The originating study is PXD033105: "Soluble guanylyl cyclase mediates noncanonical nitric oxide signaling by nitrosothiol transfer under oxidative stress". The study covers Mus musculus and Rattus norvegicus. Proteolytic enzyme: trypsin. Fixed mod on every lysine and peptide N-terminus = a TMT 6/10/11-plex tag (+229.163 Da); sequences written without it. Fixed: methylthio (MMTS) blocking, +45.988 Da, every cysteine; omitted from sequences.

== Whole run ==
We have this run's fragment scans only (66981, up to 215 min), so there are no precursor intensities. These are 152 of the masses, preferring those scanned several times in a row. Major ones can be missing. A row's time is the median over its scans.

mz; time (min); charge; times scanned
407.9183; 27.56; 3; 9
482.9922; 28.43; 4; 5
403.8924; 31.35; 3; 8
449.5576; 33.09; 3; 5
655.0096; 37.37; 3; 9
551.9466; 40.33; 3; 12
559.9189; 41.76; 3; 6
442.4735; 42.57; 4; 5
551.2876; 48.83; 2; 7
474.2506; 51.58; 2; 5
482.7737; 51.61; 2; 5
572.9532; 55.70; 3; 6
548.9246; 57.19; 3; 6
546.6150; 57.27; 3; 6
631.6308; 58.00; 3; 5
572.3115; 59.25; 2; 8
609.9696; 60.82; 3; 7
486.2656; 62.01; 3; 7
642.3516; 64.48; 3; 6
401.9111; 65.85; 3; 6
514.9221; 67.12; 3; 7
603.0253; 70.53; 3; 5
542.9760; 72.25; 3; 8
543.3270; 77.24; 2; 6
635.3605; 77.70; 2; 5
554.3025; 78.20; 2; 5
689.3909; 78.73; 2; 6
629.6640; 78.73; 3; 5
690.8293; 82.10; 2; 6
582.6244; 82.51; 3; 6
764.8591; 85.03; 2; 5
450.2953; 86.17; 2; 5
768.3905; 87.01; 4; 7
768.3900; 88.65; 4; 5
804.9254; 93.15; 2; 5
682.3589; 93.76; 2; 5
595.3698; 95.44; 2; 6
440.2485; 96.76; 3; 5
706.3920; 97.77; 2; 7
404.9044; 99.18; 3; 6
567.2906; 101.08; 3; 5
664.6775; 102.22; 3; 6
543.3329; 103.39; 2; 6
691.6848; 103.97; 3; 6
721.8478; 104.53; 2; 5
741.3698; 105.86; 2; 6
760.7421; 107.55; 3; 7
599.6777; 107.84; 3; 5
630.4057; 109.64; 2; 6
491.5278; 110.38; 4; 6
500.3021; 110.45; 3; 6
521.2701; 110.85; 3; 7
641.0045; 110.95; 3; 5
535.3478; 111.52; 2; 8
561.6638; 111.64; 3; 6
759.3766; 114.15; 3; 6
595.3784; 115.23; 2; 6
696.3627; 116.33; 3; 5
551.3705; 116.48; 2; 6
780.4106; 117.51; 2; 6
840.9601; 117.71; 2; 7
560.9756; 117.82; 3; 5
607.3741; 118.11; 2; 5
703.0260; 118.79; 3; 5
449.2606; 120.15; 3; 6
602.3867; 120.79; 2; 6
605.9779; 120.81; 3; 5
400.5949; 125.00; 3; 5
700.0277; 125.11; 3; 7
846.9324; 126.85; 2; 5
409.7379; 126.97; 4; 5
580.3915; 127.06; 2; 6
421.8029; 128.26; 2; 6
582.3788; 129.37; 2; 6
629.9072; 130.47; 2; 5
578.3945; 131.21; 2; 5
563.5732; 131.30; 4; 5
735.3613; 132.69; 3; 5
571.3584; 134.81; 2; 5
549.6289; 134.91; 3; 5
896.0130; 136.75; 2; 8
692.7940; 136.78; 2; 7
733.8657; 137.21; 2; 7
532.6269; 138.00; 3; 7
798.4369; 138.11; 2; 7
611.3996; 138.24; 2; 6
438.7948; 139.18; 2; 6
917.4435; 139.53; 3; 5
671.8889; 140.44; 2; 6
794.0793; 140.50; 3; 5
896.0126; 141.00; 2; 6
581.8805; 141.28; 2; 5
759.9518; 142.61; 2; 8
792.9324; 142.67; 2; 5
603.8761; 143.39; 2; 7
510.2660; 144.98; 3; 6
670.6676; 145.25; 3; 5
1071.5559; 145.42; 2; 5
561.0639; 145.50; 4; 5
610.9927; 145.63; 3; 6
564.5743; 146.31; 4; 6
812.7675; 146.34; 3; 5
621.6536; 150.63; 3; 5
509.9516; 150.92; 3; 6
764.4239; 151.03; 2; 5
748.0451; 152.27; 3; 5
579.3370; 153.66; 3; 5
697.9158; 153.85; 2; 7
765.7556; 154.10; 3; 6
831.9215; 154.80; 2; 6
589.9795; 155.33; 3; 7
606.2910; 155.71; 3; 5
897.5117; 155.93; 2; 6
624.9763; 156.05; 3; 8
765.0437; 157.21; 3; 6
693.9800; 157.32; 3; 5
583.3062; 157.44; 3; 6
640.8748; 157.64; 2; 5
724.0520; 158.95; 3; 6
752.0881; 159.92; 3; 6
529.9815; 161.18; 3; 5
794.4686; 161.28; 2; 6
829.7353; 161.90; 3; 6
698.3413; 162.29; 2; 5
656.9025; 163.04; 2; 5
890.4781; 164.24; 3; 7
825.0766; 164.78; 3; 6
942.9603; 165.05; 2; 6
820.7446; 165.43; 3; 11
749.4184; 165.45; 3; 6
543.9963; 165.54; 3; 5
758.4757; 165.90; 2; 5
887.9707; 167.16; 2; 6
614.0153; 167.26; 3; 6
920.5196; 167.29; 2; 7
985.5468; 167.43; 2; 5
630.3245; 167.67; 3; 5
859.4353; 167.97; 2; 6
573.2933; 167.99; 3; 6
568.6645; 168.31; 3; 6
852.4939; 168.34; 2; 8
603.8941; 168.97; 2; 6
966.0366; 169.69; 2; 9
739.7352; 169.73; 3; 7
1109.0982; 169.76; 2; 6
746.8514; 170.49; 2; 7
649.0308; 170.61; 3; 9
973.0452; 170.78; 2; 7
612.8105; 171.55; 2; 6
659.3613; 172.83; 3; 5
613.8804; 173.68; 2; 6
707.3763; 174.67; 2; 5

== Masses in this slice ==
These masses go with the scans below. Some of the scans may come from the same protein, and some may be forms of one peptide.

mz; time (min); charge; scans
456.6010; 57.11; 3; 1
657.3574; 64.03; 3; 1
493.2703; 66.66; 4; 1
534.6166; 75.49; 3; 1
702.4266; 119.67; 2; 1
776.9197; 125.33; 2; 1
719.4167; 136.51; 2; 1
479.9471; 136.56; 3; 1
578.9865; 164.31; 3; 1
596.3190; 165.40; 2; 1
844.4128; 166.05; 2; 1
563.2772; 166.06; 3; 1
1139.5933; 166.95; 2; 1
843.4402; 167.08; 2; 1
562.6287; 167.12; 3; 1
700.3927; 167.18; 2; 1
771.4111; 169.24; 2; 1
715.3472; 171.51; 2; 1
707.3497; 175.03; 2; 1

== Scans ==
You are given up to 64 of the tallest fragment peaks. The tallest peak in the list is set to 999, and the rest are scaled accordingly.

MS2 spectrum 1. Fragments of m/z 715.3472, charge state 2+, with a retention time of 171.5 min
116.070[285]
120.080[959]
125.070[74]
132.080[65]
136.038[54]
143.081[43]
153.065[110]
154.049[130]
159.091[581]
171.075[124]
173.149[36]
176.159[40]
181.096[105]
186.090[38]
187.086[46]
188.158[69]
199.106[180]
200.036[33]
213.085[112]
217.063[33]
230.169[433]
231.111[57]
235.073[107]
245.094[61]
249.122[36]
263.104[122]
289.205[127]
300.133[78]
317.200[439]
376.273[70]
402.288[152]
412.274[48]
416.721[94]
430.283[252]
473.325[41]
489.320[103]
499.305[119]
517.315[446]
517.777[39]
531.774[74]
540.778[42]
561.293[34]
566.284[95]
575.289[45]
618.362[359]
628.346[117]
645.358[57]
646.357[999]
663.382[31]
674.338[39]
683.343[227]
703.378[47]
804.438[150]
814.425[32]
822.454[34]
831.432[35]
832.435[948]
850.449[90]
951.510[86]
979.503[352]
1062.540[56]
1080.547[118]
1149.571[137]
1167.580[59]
Peak identities: y1+ 116.070; y2+ 263.104; b1+ 317.200; b2+ 430.283; b3+ 517.315; b4+ 646.357; b5+ 832.435; b6+ 979.503; b7+ 1080.547; b8+ 1167.580; y2-CH4SO+ 199.106; y2-H2O+ 245.094; b2-H2O+ 412.274; b3-H2O+ 499.305; b4-H2O+ 628.346; b5-H2O+ 814.425; b7-H2O+ 1062.540; b8-H2O+ 1149.571; a1+ 289.205; a2+ 402.288; a3+ 489.320; a4+ 618.362; a5+ 804.438; a6+ 951.510; precursor-CH4SO++ 683.343; int. SM[Oxidation]-H2O 217.063; int. FT-H2O 231.111; int. SM[Oxidation] 235.073; int. FT 249.122; immonium F 120.080; immonium W 159.091; tag ion 230.169
Proposed sequence: SISEWFTSM[Oxidation]P, 99%
Protein: Glutamyl aminopeptidase (Enpep, P50123, Rattus norvegicus)

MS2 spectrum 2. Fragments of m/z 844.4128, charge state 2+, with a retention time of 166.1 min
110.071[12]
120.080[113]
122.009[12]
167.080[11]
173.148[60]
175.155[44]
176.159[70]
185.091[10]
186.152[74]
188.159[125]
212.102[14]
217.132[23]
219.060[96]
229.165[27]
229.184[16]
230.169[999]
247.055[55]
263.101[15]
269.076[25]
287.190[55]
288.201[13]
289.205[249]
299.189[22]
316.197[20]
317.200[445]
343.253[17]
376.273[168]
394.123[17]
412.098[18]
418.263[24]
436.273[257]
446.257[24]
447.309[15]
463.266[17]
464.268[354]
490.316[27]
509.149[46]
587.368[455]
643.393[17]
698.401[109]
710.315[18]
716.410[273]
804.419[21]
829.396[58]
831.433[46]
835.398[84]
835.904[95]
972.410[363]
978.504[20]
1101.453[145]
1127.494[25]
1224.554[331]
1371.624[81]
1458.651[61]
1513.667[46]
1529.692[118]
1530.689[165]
Peak identities: y1+ 376.273; y2+ 490.316; y3+ 587.368; y4+ 716.410; y5+ 831.433; y6+ 978.504; y7+ 1127.494; y8+ 1224.554; y9+ 1371.624; b1+ 317.200; b2+ 464.268; b4+ 710.315; b6+ 972.410; b7+ 1101.453; y4-H2O+ 698.401; b2-H2O+ 446.257; a1+ 289.205; a2+ 436.273; precursor-H2O++ 835.398; precursor-NH3++ 835.904; int. PN 212.102; int. PC-CO 219.060; int. PC 247.055; int. FD 263.101; int. FPC 394.123; int. CFD 412.098; int. PCFD 509.149; immonium F 120.080; tag ion 230.169
Proposed sequence: SFPCFDEPNK, 99%
Protein: Glutamyl aminopeptidase (Enpep, P50123, Rattus norvegicus)

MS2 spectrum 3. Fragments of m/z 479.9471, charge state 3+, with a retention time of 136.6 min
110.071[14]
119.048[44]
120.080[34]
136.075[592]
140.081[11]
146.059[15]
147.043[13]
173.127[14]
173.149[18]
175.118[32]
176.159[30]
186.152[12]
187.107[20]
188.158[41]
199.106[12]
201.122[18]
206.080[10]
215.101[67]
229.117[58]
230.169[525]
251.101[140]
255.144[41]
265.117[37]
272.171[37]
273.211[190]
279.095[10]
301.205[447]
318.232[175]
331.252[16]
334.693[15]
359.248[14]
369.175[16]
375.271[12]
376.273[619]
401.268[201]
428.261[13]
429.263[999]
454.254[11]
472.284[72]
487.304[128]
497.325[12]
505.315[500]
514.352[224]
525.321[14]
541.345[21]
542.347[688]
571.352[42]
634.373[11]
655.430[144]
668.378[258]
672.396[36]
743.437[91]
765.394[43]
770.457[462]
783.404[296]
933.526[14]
Peak identities: y1+ 376.273; y2+ 505.315; y3+ 668.378; y3++ 334.693; y4+ 783.404; b1+ 301.205; b2+ 429.263; b3+ 542.347; b4+ 655.430; b5+ 770.457; b6+ 933.526; y1-NH3+ 359.248; y2-H2O+ 487.304; y4-H2O+ 765.394; b3-NH3+ 525.321; a1+ 273.211; a2+ 401.268; a3+ 514.352; int. LD-CO 201.122; int. LD 229.117; int. DY-CO 251.101; int. DY 279.095; immonium Y 136.075; tag ion 230.169
Proposed sequence: AQLLDYEK, 99%
Protein: Glutamyl aminopeptidase (Enpep, P50123, Rattus norvegicus)

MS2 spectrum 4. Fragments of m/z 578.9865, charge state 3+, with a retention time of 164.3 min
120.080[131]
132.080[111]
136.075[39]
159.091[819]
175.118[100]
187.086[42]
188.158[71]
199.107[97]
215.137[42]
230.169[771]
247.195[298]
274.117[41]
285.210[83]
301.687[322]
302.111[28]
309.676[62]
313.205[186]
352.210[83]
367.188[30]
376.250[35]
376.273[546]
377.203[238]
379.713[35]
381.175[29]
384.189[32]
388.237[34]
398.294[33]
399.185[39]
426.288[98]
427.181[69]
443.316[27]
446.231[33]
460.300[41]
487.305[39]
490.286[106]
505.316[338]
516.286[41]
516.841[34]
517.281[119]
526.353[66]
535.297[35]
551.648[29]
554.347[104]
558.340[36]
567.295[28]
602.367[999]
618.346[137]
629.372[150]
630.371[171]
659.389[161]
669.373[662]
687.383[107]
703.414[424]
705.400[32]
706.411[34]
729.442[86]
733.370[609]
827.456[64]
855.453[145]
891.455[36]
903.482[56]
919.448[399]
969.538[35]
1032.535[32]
Peak identities: y1+ 376.273; y2+ 505.316; y3+ 602.367; y3++ 301.687; y4+ 703.414; y4++ 352.210; b1+ 377.203; b2+ 490.286; b3+ 618.346; b4+ 733.370; b5+ 919.448; b6+ 1032.535; y2-H2O+ 487.305; b2-CH4SO+ 426.288; b3-CH4SO+ 554.347; b4-CH4SO+ 669.373; b5-CH4SO+ 855.453; a5+ 891.455; int. TP 199.107; int. IT 215.137; int. DW-CO 274.117; int. DW 302.111; immonium W 159.091; tag ion 230.169
Proposed sequence: M[Oxidation]LQDWITPEK, 99%
Protein: Glutamyl aminopeptidase (Enpep, P50123, Rattus norvegicus)

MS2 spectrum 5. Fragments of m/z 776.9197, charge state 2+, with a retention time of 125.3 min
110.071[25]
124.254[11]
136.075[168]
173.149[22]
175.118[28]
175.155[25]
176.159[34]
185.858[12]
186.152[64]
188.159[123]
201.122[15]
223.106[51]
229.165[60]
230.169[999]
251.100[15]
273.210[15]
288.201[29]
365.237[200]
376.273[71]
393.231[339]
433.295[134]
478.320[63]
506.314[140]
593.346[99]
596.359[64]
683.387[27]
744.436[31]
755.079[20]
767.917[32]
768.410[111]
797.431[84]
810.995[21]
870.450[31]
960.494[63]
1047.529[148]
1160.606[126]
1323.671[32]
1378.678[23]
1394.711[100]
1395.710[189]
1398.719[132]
Peak identities: y1+ 376.273; y2+ 433.295; y3+ 596.359; y4+ 683.387; y5+ 797.431; y6+ 960.494; y7+ 1047.529; y8+ 1160.606; b1+ 393.231; b2+ 506.314; b3+ 593.346; b5+ 870.450; a1+ 365.237; a2+ 478.320; precursor-H2O++ 767.917; precursor-NH3++ 768.410; int. IS 201.122; int. SY-CO 223.106; int. SY 251.100; immonium Y 136.075; tag ion 230.169
Proposed sequence: YISYNSYGK, 99%
Protein: Glutamyl aminopeptidase (Enpep, P50123, Rattus norvegicus)

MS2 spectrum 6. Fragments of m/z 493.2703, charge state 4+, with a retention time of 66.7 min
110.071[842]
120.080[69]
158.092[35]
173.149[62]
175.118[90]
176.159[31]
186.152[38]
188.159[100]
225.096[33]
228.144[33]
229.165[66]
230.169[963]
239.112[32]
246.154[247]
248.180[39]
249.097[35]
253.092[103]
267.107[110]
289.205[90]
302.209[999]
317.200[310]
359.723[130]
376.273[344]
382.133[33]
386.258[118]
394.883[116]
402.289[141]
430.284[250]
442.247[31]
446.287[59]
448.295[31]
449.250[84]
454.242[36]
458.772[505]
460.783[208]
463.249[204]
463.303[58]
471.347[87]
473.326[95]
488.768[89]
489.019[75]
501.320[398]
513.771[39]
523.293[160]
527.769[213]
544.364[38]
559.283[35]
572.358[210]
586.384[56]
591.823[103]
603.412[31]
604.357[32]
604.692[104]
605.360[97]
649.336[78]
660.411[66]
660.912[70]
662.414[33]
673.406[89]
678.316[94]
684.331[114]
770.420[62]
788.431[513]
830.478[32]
Peak identities: y1+ 376.273; y3+ 603.412; y3++ 302.209; y4++ 359.723; y6++ 458.772; y7++ 523.293; y8++ 591.823; y8+++ 394.883; y9++ 649.336; b1+ 317.200; b2+ 430.284; b3+ 501.320; b4+ 572.358; b5+ 673.406; b6+ 788.431; b7++ 463.249; b8++ 527.769; b11++ 684.331; y3-NH3+ 586.384; b6-H2O+ 770.420; b7-H2O++ 454.242; a1+ 289.205; a2+ 402.289; a3+ 473.326; a4+ 544.364; precursor-H2O++++ 488.768; precursor-NH3++++ 489.019; int. DH-CO 225.096; int. AR 228.144; int. HE-CO 239.112; int. HE-H2O 249.097; int. DH 253.092; int. HE 267.107; int. DHE 382.133; immonium H 110.071; tag ion 230.169
Proposed sequence: SIAATDHEPTDARK, 99%
Protein: Glutamyl aminopeptidase (Enpep, P50123, Rattus norvegicus)

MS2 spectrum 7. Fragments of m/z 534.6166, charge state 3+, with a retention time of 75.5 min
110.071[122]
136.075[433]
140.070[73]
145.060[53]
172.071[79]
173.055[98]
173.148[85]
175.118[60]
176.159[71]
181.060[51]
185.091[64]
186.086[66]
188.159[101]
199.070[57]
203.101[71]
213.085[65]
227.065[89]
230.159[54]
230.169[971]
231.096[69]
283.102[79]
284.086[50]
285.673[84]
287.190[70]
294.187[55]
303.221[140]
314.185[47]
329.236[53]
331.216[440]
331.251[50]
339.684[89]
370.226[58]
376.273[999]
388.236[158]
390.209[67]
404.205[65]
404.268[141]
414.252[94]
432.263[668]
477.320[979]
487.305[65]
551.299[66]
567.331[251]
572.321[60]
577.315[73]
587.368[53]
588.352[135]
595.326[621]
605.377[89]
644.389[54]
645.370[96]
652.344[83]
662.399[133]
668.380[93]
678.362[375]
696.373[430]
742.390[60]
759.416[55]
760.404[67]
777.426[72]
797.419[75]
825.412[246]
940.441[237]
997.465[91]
Peak identities: y1+ 376.273; y2+ 477.320; y3+ 605.377; y4+ 662.399; y5+ 777.426; b1+ 331.216; b2+ 432.263; b3+ 595.326; b4+ 696.373; b5+ 825.412; b6+ 940.441; b7+ 997.465; y2-H2O++ 230.159; y3-H2O+ 587.368; y3-NH3+ 588.352; y3-H2O++ 294.187; y4-H2O+ 644.389; y4-NH3+ 645.370; y5-H2O+ 759.416; y5-NH3+ 760.404; b2-H2O+ 414.252; b3-H2O+ 577.315; b4-H2O+ 678.362; a1+ 303.221; a2+ 404.268; a3+ 567.331; a4+ 668.380; a5+ 797.419; int. DG-CO 145.060; int. DG 173.055; int. GQ 186.086; int. TE-CO 203.101; int. TE-H2O 213.085; int. TE 231.096; immonium Y 136.075; tag ion 230.169
Proposed sequence: TTYTEDGQTK, 99%
Protein: Glutamyl aminopeptidase (Enpep, P50123, Rattus norvegicus)

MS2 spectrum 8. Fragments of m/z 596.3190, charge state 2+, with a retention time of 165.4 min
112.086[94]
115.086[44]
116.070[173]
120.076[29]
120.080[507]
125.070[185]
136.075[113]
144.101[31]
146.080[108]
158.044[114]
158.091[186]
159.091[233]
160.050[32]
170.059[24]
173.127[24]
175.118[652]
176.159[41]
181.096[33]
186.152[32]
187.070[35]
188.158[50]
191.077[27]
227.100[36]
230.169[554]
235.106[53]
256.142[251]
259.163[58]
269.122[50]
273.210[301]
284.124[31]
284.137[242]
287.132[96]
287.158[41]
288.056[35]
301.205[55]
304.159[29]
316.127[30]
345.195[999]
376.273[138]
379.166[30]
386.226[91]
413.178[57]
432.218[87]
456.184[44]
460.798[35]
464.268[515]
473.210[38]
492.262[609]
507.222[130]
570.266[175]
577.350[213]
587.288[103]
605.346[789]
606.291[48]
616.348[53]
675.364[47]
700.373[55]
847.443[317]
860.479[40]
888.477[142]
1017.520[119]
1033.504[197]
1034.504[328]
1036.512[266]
Peak identities: y1+ 175.118; y2+ 304.159; y4+ 587.288; y5+ 700.373; y6+ 847.443; b1+ 345.195; b2+ 492.262; b3+ 605.346; b5+ 888.477; b6+ 1017.520; y1-NH3+ 158.091; y2-NH3+ 287.132; y3-NH3+ 473.210; y4-NH3+ 570.266; a2+ 464.268; a3+ 577.350; a5+ 860.479; int. PW-CO 256.142; int. PW 284.137; int. WE 316.127; int. PWE 413.178; immonium R-NH3 112.086; immonium F 120.080; immonium W 159.091; tag ion 230.169
Proposed sequence: DFLPWER, 99%
Protein: Glutamyl aminopeptidase (Enpep, P50123, Rattus norvegicus)

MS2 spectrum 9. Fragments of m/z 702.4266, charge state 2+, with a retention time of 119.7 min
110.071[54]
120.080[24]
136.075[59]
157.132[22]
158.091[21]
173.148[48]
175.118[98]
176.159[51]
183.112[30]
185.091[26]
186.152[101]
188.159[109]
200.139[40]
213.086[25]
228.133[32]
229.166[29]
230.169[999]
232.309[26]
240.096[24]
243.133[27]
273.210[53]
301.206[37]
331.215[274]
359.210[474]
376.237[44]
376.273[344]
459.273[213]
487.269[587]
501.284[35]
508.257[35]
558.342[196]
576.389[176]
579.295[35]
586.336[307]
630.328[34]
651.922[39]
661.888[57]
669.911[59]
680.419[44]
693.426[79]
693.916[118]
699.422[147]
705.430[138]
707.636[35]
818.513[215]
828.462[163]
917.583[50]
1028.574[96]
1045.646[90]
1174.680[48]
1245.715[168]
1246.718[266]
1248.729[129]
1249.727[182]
Peak identities: y1+ 376.273; y3+ 576.389; y4+ 705.430; y5+ 818.513; y6+ 917.583; y7+ 1045.646; b1+ 359.210; b2+ 487.269; b3+ 586.336; b4+ 699.422; b5+ 828.462; b7+ 1028.574; a1+ 331.215; a2+ 459.273; a3+ 558.342; precursor-H2O++ 693.426; precursor-NH3++ 693.916; int. QV-CO 200.139; int. QV 228.133; int. LE 243.133; tag ion 230.169
Proposed sequence: EQVLETVK, 99%
Protein: Glutamyl aminopeptidase (Enpep, P50123, Rattus norvegicus)

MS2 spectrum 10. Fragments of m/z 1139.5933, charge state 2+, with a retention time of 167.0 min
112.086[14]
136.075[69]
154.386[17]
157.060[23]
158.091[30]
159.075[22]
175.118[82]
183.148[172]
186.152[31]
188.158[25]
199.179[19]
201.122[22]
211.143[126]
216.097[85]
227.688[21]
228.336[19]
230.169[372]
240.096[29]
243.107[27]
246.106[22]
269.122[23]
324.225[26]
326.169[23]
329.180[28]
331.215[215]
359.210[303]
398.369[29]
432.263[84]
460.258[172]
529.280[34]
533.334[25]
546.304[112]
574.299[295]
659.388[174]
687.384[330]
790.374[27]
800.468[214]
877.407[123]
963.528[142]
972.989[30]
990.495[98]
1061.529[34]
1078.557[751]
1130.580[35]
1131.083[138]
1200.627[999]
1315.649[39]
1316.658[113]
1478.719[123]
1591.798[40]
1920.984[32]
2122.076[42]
Peak identities: y1+ 175.118; y7+ 790.374; y8+ 877.407; y9+ 990.495; y11+ 1200.627; y12+ 1315.649; y13+ 1478.719; y14+ 1591.798; b1+ 359.210; b2+ 460.258; b3+ 574.299; b4+ 687.384; b5+ 800.468; b6+ 963.528; b7+ 1078.557; y1-NH3+ 158.091; b7-NH3+ 1061.529; a1+ 331.215; a2+ 432.263; a3+ 546.304; a4+ 659.388; precursor-H2O++ 1130.580; precursor-NH3++ 1131.083; int. SA 159.075; int. PL-CO 183.148; int. LS 201.122; int. PL 211.143; int. TN 216.097; int. NQ 243.107; int. SAS 246.106; int. PLL 324.225; int. DPL 326.169; int. TNL 329.180; immonium R-NH3 112.086; immonium Y 136.075; tag ion 230.169
Proposed sequence: ETNLLYDPLLSASSNQQR, 99%
Protein: Glutamyl aminopeptidase (Enpep, P50123, Rattus norvegicus)

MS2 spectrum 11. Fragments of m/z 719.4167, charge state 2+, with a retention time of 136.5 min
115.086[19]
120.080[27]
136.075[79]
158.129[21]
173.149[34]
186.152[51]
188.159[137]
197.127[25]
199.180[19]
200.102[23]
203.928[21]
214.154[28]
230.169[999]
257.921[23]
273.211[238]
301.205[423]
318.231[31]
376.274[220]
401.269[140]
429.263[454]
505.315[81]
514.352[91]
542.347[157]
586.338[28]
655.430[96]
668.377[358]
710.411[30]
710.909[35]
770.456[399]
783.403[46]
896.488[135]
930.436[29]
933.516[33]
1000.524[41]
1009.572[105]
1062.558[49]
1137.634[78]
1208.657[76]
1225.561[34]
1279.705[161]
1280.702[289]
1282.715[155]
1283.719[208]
The same neutral mass as scan 3, in a different charge state and at about the same time. Shared peaks include scan 3's b3+, b4+, b5+, b6+, y1+, y2+, y3+ and y4+.
Peak identities: y1+ 376.274; y2+ 505.315; y3+ 668.377; y4+ 783.403; y5+ 896.488; y6+ 1009.572; y7+ 1137.634; b1+ 301.205; b2+ 429.263; b3+ 542.347; b4+ 655.430; b5+ 770.456; b6+ 933.516; b7+ 1062.558; a1+ 273.211; a2+ 401.269; a3+ 514.352; precursor-H2O++ 710.411; precursor-NH3++ 710.909; immonium Y 136.075; tag ion 230.169
Proposed sequence: AQLLDYEK, 99%
Protein: Glutamyl aminopeptidase (Enpep, P50123, Rattus norvegicus)

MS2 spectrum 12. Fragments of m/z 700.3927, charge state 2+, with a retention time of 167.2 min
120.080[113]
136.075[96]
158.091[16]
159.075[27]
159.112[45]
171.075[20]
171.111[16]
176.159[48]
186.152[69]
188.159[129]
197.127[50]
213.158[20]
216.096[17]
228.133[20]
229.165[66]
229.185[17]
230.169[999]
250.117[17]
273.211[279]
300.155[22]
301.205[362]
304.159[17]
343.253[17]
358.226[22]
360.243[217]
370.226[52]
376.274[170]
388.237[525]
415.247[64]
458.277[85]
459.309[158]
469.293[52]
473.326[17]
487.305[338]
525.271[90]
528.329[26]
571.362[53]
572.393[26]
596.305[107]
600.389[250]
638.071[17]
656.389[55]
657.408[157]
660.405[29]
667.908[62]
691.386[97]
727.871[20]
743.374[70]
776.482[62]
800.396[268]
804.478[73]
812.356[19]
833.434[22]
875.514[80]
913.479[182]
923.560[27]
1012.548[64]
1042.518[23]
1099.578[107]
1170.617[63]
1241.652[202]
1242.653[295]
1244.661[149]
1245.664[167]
Peak identities: y1+ 376.274; y2+ 525.271; y3+ 596.305; y4+ 743.374; y5+ 800.396; y6+ 913.479; y7+ 1012.548; y8+ 1099.578; b1+ 301.205; b2+ 388.237; b3+ 487.305; b4+ 600.389; b5+ 657.408; b6+ 804.478; b7+ 875.514; b2-H2O+ 370.226; b3-H2O+ 469.293; a1+ 273.211; a2+ 360.243; a3+ 459.309; a4+ 572.393; a6+ 776.482; precursor-H2O++ 691.386; int. LG 171.111; int. VL 213.158; immonium F 120.080; tag ion 230.169
Proposed sequence: ASVLGFACK, 99%
Protein: Glutamyl aminopeptidase (Enpep, P50123, Rattus norvegicus)

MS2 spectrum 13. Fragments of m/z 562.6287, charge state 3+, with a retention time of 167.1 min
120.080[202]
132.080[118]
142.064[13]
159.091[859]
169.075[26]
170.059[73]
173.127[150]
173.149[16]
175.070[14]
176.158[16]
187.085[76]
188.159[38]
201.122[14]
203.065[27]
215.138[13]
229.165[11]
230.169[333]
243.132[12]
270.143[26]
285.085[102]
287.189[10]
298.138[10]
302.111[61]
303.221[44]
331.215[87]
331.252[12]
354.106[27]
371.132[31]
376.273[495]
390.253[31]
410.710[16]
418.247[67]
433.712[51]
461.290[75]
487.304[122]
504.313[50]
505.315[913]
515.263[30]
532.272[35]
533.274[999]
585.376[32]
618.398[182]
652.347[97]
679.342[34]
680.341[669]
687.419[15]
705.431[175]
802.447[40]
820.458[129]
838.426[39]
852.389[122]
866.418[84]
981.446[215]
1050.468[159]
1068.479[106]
Peak identities: y1+ 376.273; y2+ 505.315; y3+ 618.398; y4+ 705.431; y5+ 820.458; b1+ 331.215; b2+ 418.247; b3+ 533.274; b4+ 680.341; b5+ 866.418; b6+ 981.446; b7+ 1068.479; y2-H2O+ 487.304; y4-H2O+ 687.419; y5-H2O+ 802.447; b3-H2O+ 515.263; b7-H2O+ 1050.468; a1+ 303.221; a2+ 390.253; a4+ 652.347; a5+ 838.426; int. SL-CO 173.127; int. SD-CO 175.070; int. SL 201.122; int. SD 203.065; int. LE-CO 215.138; int. LE 243.132; int. WD 302.111; immonium F 120.080; immonium W 159.091; tag ion 230.169
Proposed sequence: TSDFWDSLEK, 99%
Protein: Glutamyl aminopeptidase (Enpep, P50123, Rattus norvegicus)

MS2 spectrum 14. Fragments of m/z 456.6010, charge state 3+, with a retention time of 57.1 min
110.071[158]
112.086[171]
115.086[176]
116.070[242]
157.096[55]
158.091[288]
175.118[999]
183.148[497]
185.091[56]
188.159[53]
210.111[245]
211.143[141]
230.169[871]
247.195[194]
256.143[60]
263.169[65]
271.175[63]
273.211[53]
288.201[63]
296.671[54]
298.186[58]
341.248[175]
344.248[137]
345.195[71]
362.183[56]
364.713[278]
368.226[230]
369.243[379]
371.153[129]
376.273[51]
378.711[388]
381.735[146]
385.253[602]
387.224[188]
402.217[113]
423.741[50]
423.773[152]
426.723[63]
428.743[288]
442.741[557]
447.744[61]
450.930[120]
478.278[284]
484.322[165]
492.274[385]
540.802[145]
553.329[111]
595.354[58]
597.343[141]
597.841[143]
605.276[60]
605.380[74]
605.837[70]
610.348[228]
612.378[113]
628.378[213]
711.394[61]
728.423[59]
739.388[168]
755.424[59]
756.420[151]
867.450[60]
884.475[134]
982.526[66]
Peak identities: y1+ 175.118; y2+ 288.201; y3+ 385.253; y4+ 484.322; y5+ 612.378; y9+ 982.526; b5+ 756.420; b5++ 378.711; b6+ 884.475; b6++ 442.741; b7++ 492.274; b8++ 540.802; b9++ 597.343; y1-NH3+ 158.091; y2-NH3+ 271.175; y3-NH3+ 368.226; y5-NH3+ 595.354; b3-NH3+ 553.329; b4-NH3+ 610.348; b5-NH3+ 739.388; b6-NH3+ 867.450; a5+ 728.423; precursor-NH3+++ 450.930; int. PS-CO 157.096; int. PI-CO 183.148; int. PS 185.091; int. PI 211.143; int. PSGE 371.153; immonium R-NH3 112.086; tag ion 230.169; b9++ M+1 597.841
Proposed sequence: RPSGEQVPIR, 99%
Protein: Glutamyl aminopeptidase (Enpep, P50123, Rattus norvegicus)

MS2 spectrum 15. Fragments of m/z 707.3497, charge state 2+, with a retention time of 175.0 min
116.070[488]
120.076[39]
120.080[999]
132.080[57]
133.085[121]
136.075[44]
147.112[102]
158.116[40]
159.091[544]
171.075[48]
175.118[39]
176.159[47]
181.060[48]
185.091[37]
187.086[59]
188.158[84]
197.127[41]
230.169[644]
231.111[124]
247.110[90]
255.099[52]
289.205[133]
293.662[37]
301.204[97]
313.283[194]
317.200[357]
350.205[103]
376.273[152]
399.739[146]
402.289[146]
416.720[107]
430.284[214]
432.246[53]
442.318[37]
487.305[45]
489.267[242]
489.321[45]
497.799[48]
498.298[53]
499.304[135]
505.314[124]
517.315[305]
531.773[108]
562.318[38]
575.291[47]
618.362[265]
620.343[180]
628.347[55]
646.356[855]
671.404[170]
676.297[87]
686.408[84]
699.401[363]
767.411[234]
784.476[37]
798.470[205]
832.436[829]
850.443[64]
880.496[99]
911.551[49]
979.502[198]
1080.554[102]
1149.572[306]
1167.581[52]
Compared with scan 1, the neutral mass is about 16.00 Da lighter. Shared peaks include that scan's b2+, b3+, b4+, b5+, b6+, b7+, b8+ and y1+. Shifted by that mass: scan 1's y2+ to 247.110.
Peak identities: y1+ 116.070; y2+ 247.110; b1+ 317.200; b2+ 430.284; b3+ 517.315; b4+ 646.356; b5+ 832.436; b6+ 979.502; b7+ 1080.554; b8+ 1167.581; b3-H2O+ 499.304; b4-H2O+ 628.347; b8-H2O+ 1149.572; a1+ 289.205; a2+ 402.289; a3+ 489.321; a4+ 618.362; immonium F 120.080; immonium W 159.091; tag ion 230.169
Proposed sequence: SISEWFTSMP, 99%
Protein: Glutamyl aminopeptidase (Enpep, P50123, Rattus norvegicus)

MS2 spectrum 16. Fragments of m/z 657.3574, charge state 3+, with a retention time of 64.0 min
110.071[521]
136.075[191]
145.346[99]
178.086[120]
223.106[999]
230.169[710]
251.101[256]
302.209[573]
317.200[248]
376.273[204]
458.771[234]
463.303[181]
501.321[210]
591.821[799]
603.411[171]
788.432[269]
Same neutral mass as scan 6, in a different charge state, but 3 min earlier. Shared peaks include that scan's b1+, b3+, b6+, y1+, y3+, y3++, y6++ and y8++.
Peak identities: y1+ 376.273; y3+ 603.411; y3++ 302.209; y6++ 458.771; y8++ 591.821; b1+ 317.200; b3+ 501.321; b6+ 788.432; immonium H 110.071; tag ion 230.169
Proposed sequence: SIAATDHEPTDARK, 90%
Protein: Glutamyl aminopeptidase (Enpep, P50123, Rattus norvegicus)

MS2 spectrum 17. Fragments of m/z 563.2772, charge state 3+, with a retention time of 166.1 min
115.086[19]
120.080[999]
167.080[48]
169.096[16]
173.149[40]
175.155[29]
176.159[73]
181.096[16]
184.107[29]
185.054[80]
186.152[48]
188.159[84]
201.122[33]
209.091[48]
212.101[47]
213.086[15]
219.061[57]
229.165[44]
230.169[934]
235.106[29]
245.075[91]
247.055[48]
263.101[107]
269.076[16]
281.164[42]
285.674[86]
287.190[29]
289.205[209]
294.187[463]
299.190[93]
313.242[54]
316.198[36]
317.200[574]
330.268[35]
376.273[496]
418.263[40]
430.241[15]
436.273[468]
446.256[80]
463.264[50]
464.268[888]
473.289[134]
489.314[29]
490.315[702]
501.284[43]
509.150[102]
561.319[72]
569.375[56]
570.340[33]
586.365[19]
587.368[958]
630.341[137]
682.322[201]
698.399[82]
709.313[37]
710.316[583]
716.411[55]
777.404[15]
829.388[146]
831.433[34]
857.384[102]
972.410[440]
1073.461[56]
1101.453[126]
The same neutral mass as scan 2, in a different charge state and at about the same time. Shared peaks include scan 2's b4+, b6+, b7+, y1+, y2+, y3+, y4+ and y5+.
Peak identities: y1+ 376.273; y2+ 490.315; y3+ 587.368; y3++ 294.187; y4+ 716.411; y5+ 831.433; b1+ 317.200; b2+ 464.268; b3+ 561.319; b4+ 710.316; b5+ 857.384; b6+ 972.410; b7+ 1101.453; y2-NH3+ 473.289; y3-NH3+ 570.340; y3-NH3++ 285.674; y4-H2O+ 698.399; b2-H2O+ 446.256; a1+ 289.205; a2+ 436.273; a4+ 682.322; a5+ 829.388; a7+ 1073.461; int. PN-CO 184.107; int. PN 212.101; int. PC-CO 219.061; int. FD-CO 235.106; int. DE 245.075; int. PC 247.055; int. FD 263.101; int. PCFD 509.150; immonium F 120.080; tag ion 230.169
Proposed sequence: SFPCFDEPNK, 99%
Protein: Glutamyl aminopeptidase (Enpep, P50123, Rattus norvegicus)

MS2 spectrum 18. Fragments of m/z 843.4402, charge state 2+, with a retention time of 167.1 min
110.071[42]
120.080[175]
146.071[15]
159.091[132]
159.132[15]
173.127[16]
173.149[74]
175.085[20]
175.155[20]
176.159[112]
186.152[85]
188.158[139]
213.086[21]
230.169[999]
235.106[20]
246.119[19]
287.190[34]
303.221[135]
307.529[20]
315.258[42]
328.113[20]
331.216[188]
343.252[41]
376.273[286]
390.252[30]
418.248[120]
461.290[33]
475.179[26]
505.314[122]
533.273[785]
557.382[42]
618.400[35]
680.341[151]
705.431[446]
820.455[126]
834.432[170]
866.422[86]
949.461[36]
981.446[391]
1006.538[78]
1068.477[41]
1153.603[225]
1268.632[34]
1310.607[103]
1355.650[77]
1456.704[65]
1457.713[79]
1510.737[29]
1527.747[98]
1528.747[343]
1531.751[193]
The same neutral mass as scan 13, at another charge and at about the same time. Recurring here: that scan's b5+, b6+, b7+, y1+, y2+, y3+, y4+ and y5+.
Peak identities: y1+ 376.273; y2+ 505.314; y3+ 618.400; y4+ 705.431; y5+ 820.455; y6+ 1006.538; y7+ 1153.603; y8+ 1268.632; y9+ 1355.650; b1+ 331.216; b2+ 418.248; b3+ 533.273; b4+ 680.341; b5+ 866.422; b6+ 981.446; b7+ 1068.477; b9+ 1310.607; a1+ 303.221; a2+ 390.252; precursor-H2O++ 834.432; immonium F 120.080; immonium W 159.091; tag ion 230.169
Proposed sequence: TSDFWDSLEK, 99%
Protein: Glutamyl aminopeptidase (Enpep, P50123, Rattus norvegicus)

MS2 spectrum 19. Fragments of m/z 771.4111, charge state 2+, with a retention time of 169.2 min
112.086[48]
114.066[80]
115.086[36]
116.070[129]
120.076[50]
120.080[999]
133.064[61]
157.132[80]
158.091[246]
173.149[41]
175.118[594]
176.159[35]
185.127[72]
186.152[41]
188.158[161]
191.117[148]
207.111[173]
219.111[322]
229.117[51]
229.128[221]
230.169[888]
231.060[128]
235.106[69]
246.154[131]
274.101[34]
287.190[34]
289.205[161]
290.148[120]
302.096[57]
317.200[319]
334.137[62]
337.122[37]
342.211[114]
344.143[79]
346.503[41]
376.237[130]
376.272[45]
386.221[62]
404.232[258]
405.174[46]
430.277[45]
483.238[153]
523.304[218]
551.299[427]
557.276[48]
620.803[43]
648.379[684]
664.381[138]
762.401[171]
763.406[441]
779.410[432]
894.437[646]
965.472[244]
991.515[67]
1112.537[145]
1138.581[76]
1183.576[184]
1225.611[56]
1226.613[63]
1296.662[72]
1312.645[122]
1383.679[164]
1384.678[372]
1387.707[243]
Peak identities: y1+ 175.118; y2+ 246.154; y4+ 430.277; y6+ 648.379; y7+ 763.406; y9+ 991.515; y10+ 1138.581; y11+ 1225.611; b1+ 317.200; b2+ 404.232; b3+ 551.299; b4+ 664.381; b5+ 779.410; b6+ 894.437; b7+ 965.472; b8+ 1112.537; b9+ 1183.576; b10+ 1296.662; y1-NH3+ 158.091; y2-NH3+ 229.128; y3-NH3+ 342.211; b2-H2O+ 386.221; a1+ 289.205; a2+ 376.237; a3+ 523.304; precursor-H2O++ 762.401; int. AL-CO 157.132; int. AL 185.127; int. AF-CO 191.117; int. SF-CO 207.111; int. AF 219.111; int. ID 229.117; int. DD 231.060; int. SF 235.106; int. AFA 290.148; int. DDA 302.096; int. DAF 334.137; int. IDD 344.143; int. DAFA 405.174; immonium R-NH3 112.086; immonium F 120.080; tag ion 230.169; y11+ M+1 1226.613
Proposed sequence: SSFIDDAFALAR, 99%
Protein: Glutamyl aminopeptidase (Enpep, P50123, Rattus norvegicus)

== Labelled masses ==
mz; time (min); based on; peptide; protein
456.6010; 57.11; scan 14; RPSGEQVPIR; Enpep
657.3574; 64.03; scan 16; SIAATDHEPTDARK; Enpep
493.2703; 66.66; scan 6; SIAATDHEPTDARK; Enpep
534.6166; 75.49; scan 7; TTYTEDGQTK; Enpep
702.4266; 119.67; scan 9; EQVLETVK; Enpep
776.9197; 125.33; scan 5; YISYNSYGK; Enpep
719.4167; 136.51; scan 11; AQLLDYEK; Enpep
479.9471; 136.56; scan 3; AQLLDYEK; Enpep
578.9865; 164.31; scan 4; M[Oxidation]LQDWITPEK; Enpep
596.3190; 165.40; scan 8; DFLPWER; Enpep
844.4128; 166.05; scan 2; SFPCFDEPNK; Enpep
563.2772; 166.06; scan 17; SFPCFDEPNK; Enpep
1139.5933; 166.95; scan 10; ETNLLYDPLLSASSNQQR; Enpep
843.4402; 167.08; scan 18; TSDFWDSLEK; Enpep
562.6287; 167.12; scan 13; TSDFWDSLEK; Enpep
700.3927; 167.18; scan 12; ASVLGFACK; Enpep
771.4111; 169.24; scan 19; SSFIDDAFALAR; Enpep
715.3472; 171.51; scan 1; SISEWFTSM[Oxidation]P; Enpep
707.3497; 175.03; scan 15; SISEWFTSMP; Enpep

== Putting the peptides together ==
- Scans 1, 2, 3, 4, 5, 6, 7, 8, 9, 10, 11, 12, 13, 14, 15, 16, 17, 18 and 19: 14 peptides of Glutamyl aminopeptidase (Enpep, P50123, Rattus norvegicus). These scans cover residues 141-150, 198-231, 361-378, 480-489, 508-517, 647-666, 679-685, 737-745, 847-855, 917-924 and 936-945 of its 945 residues.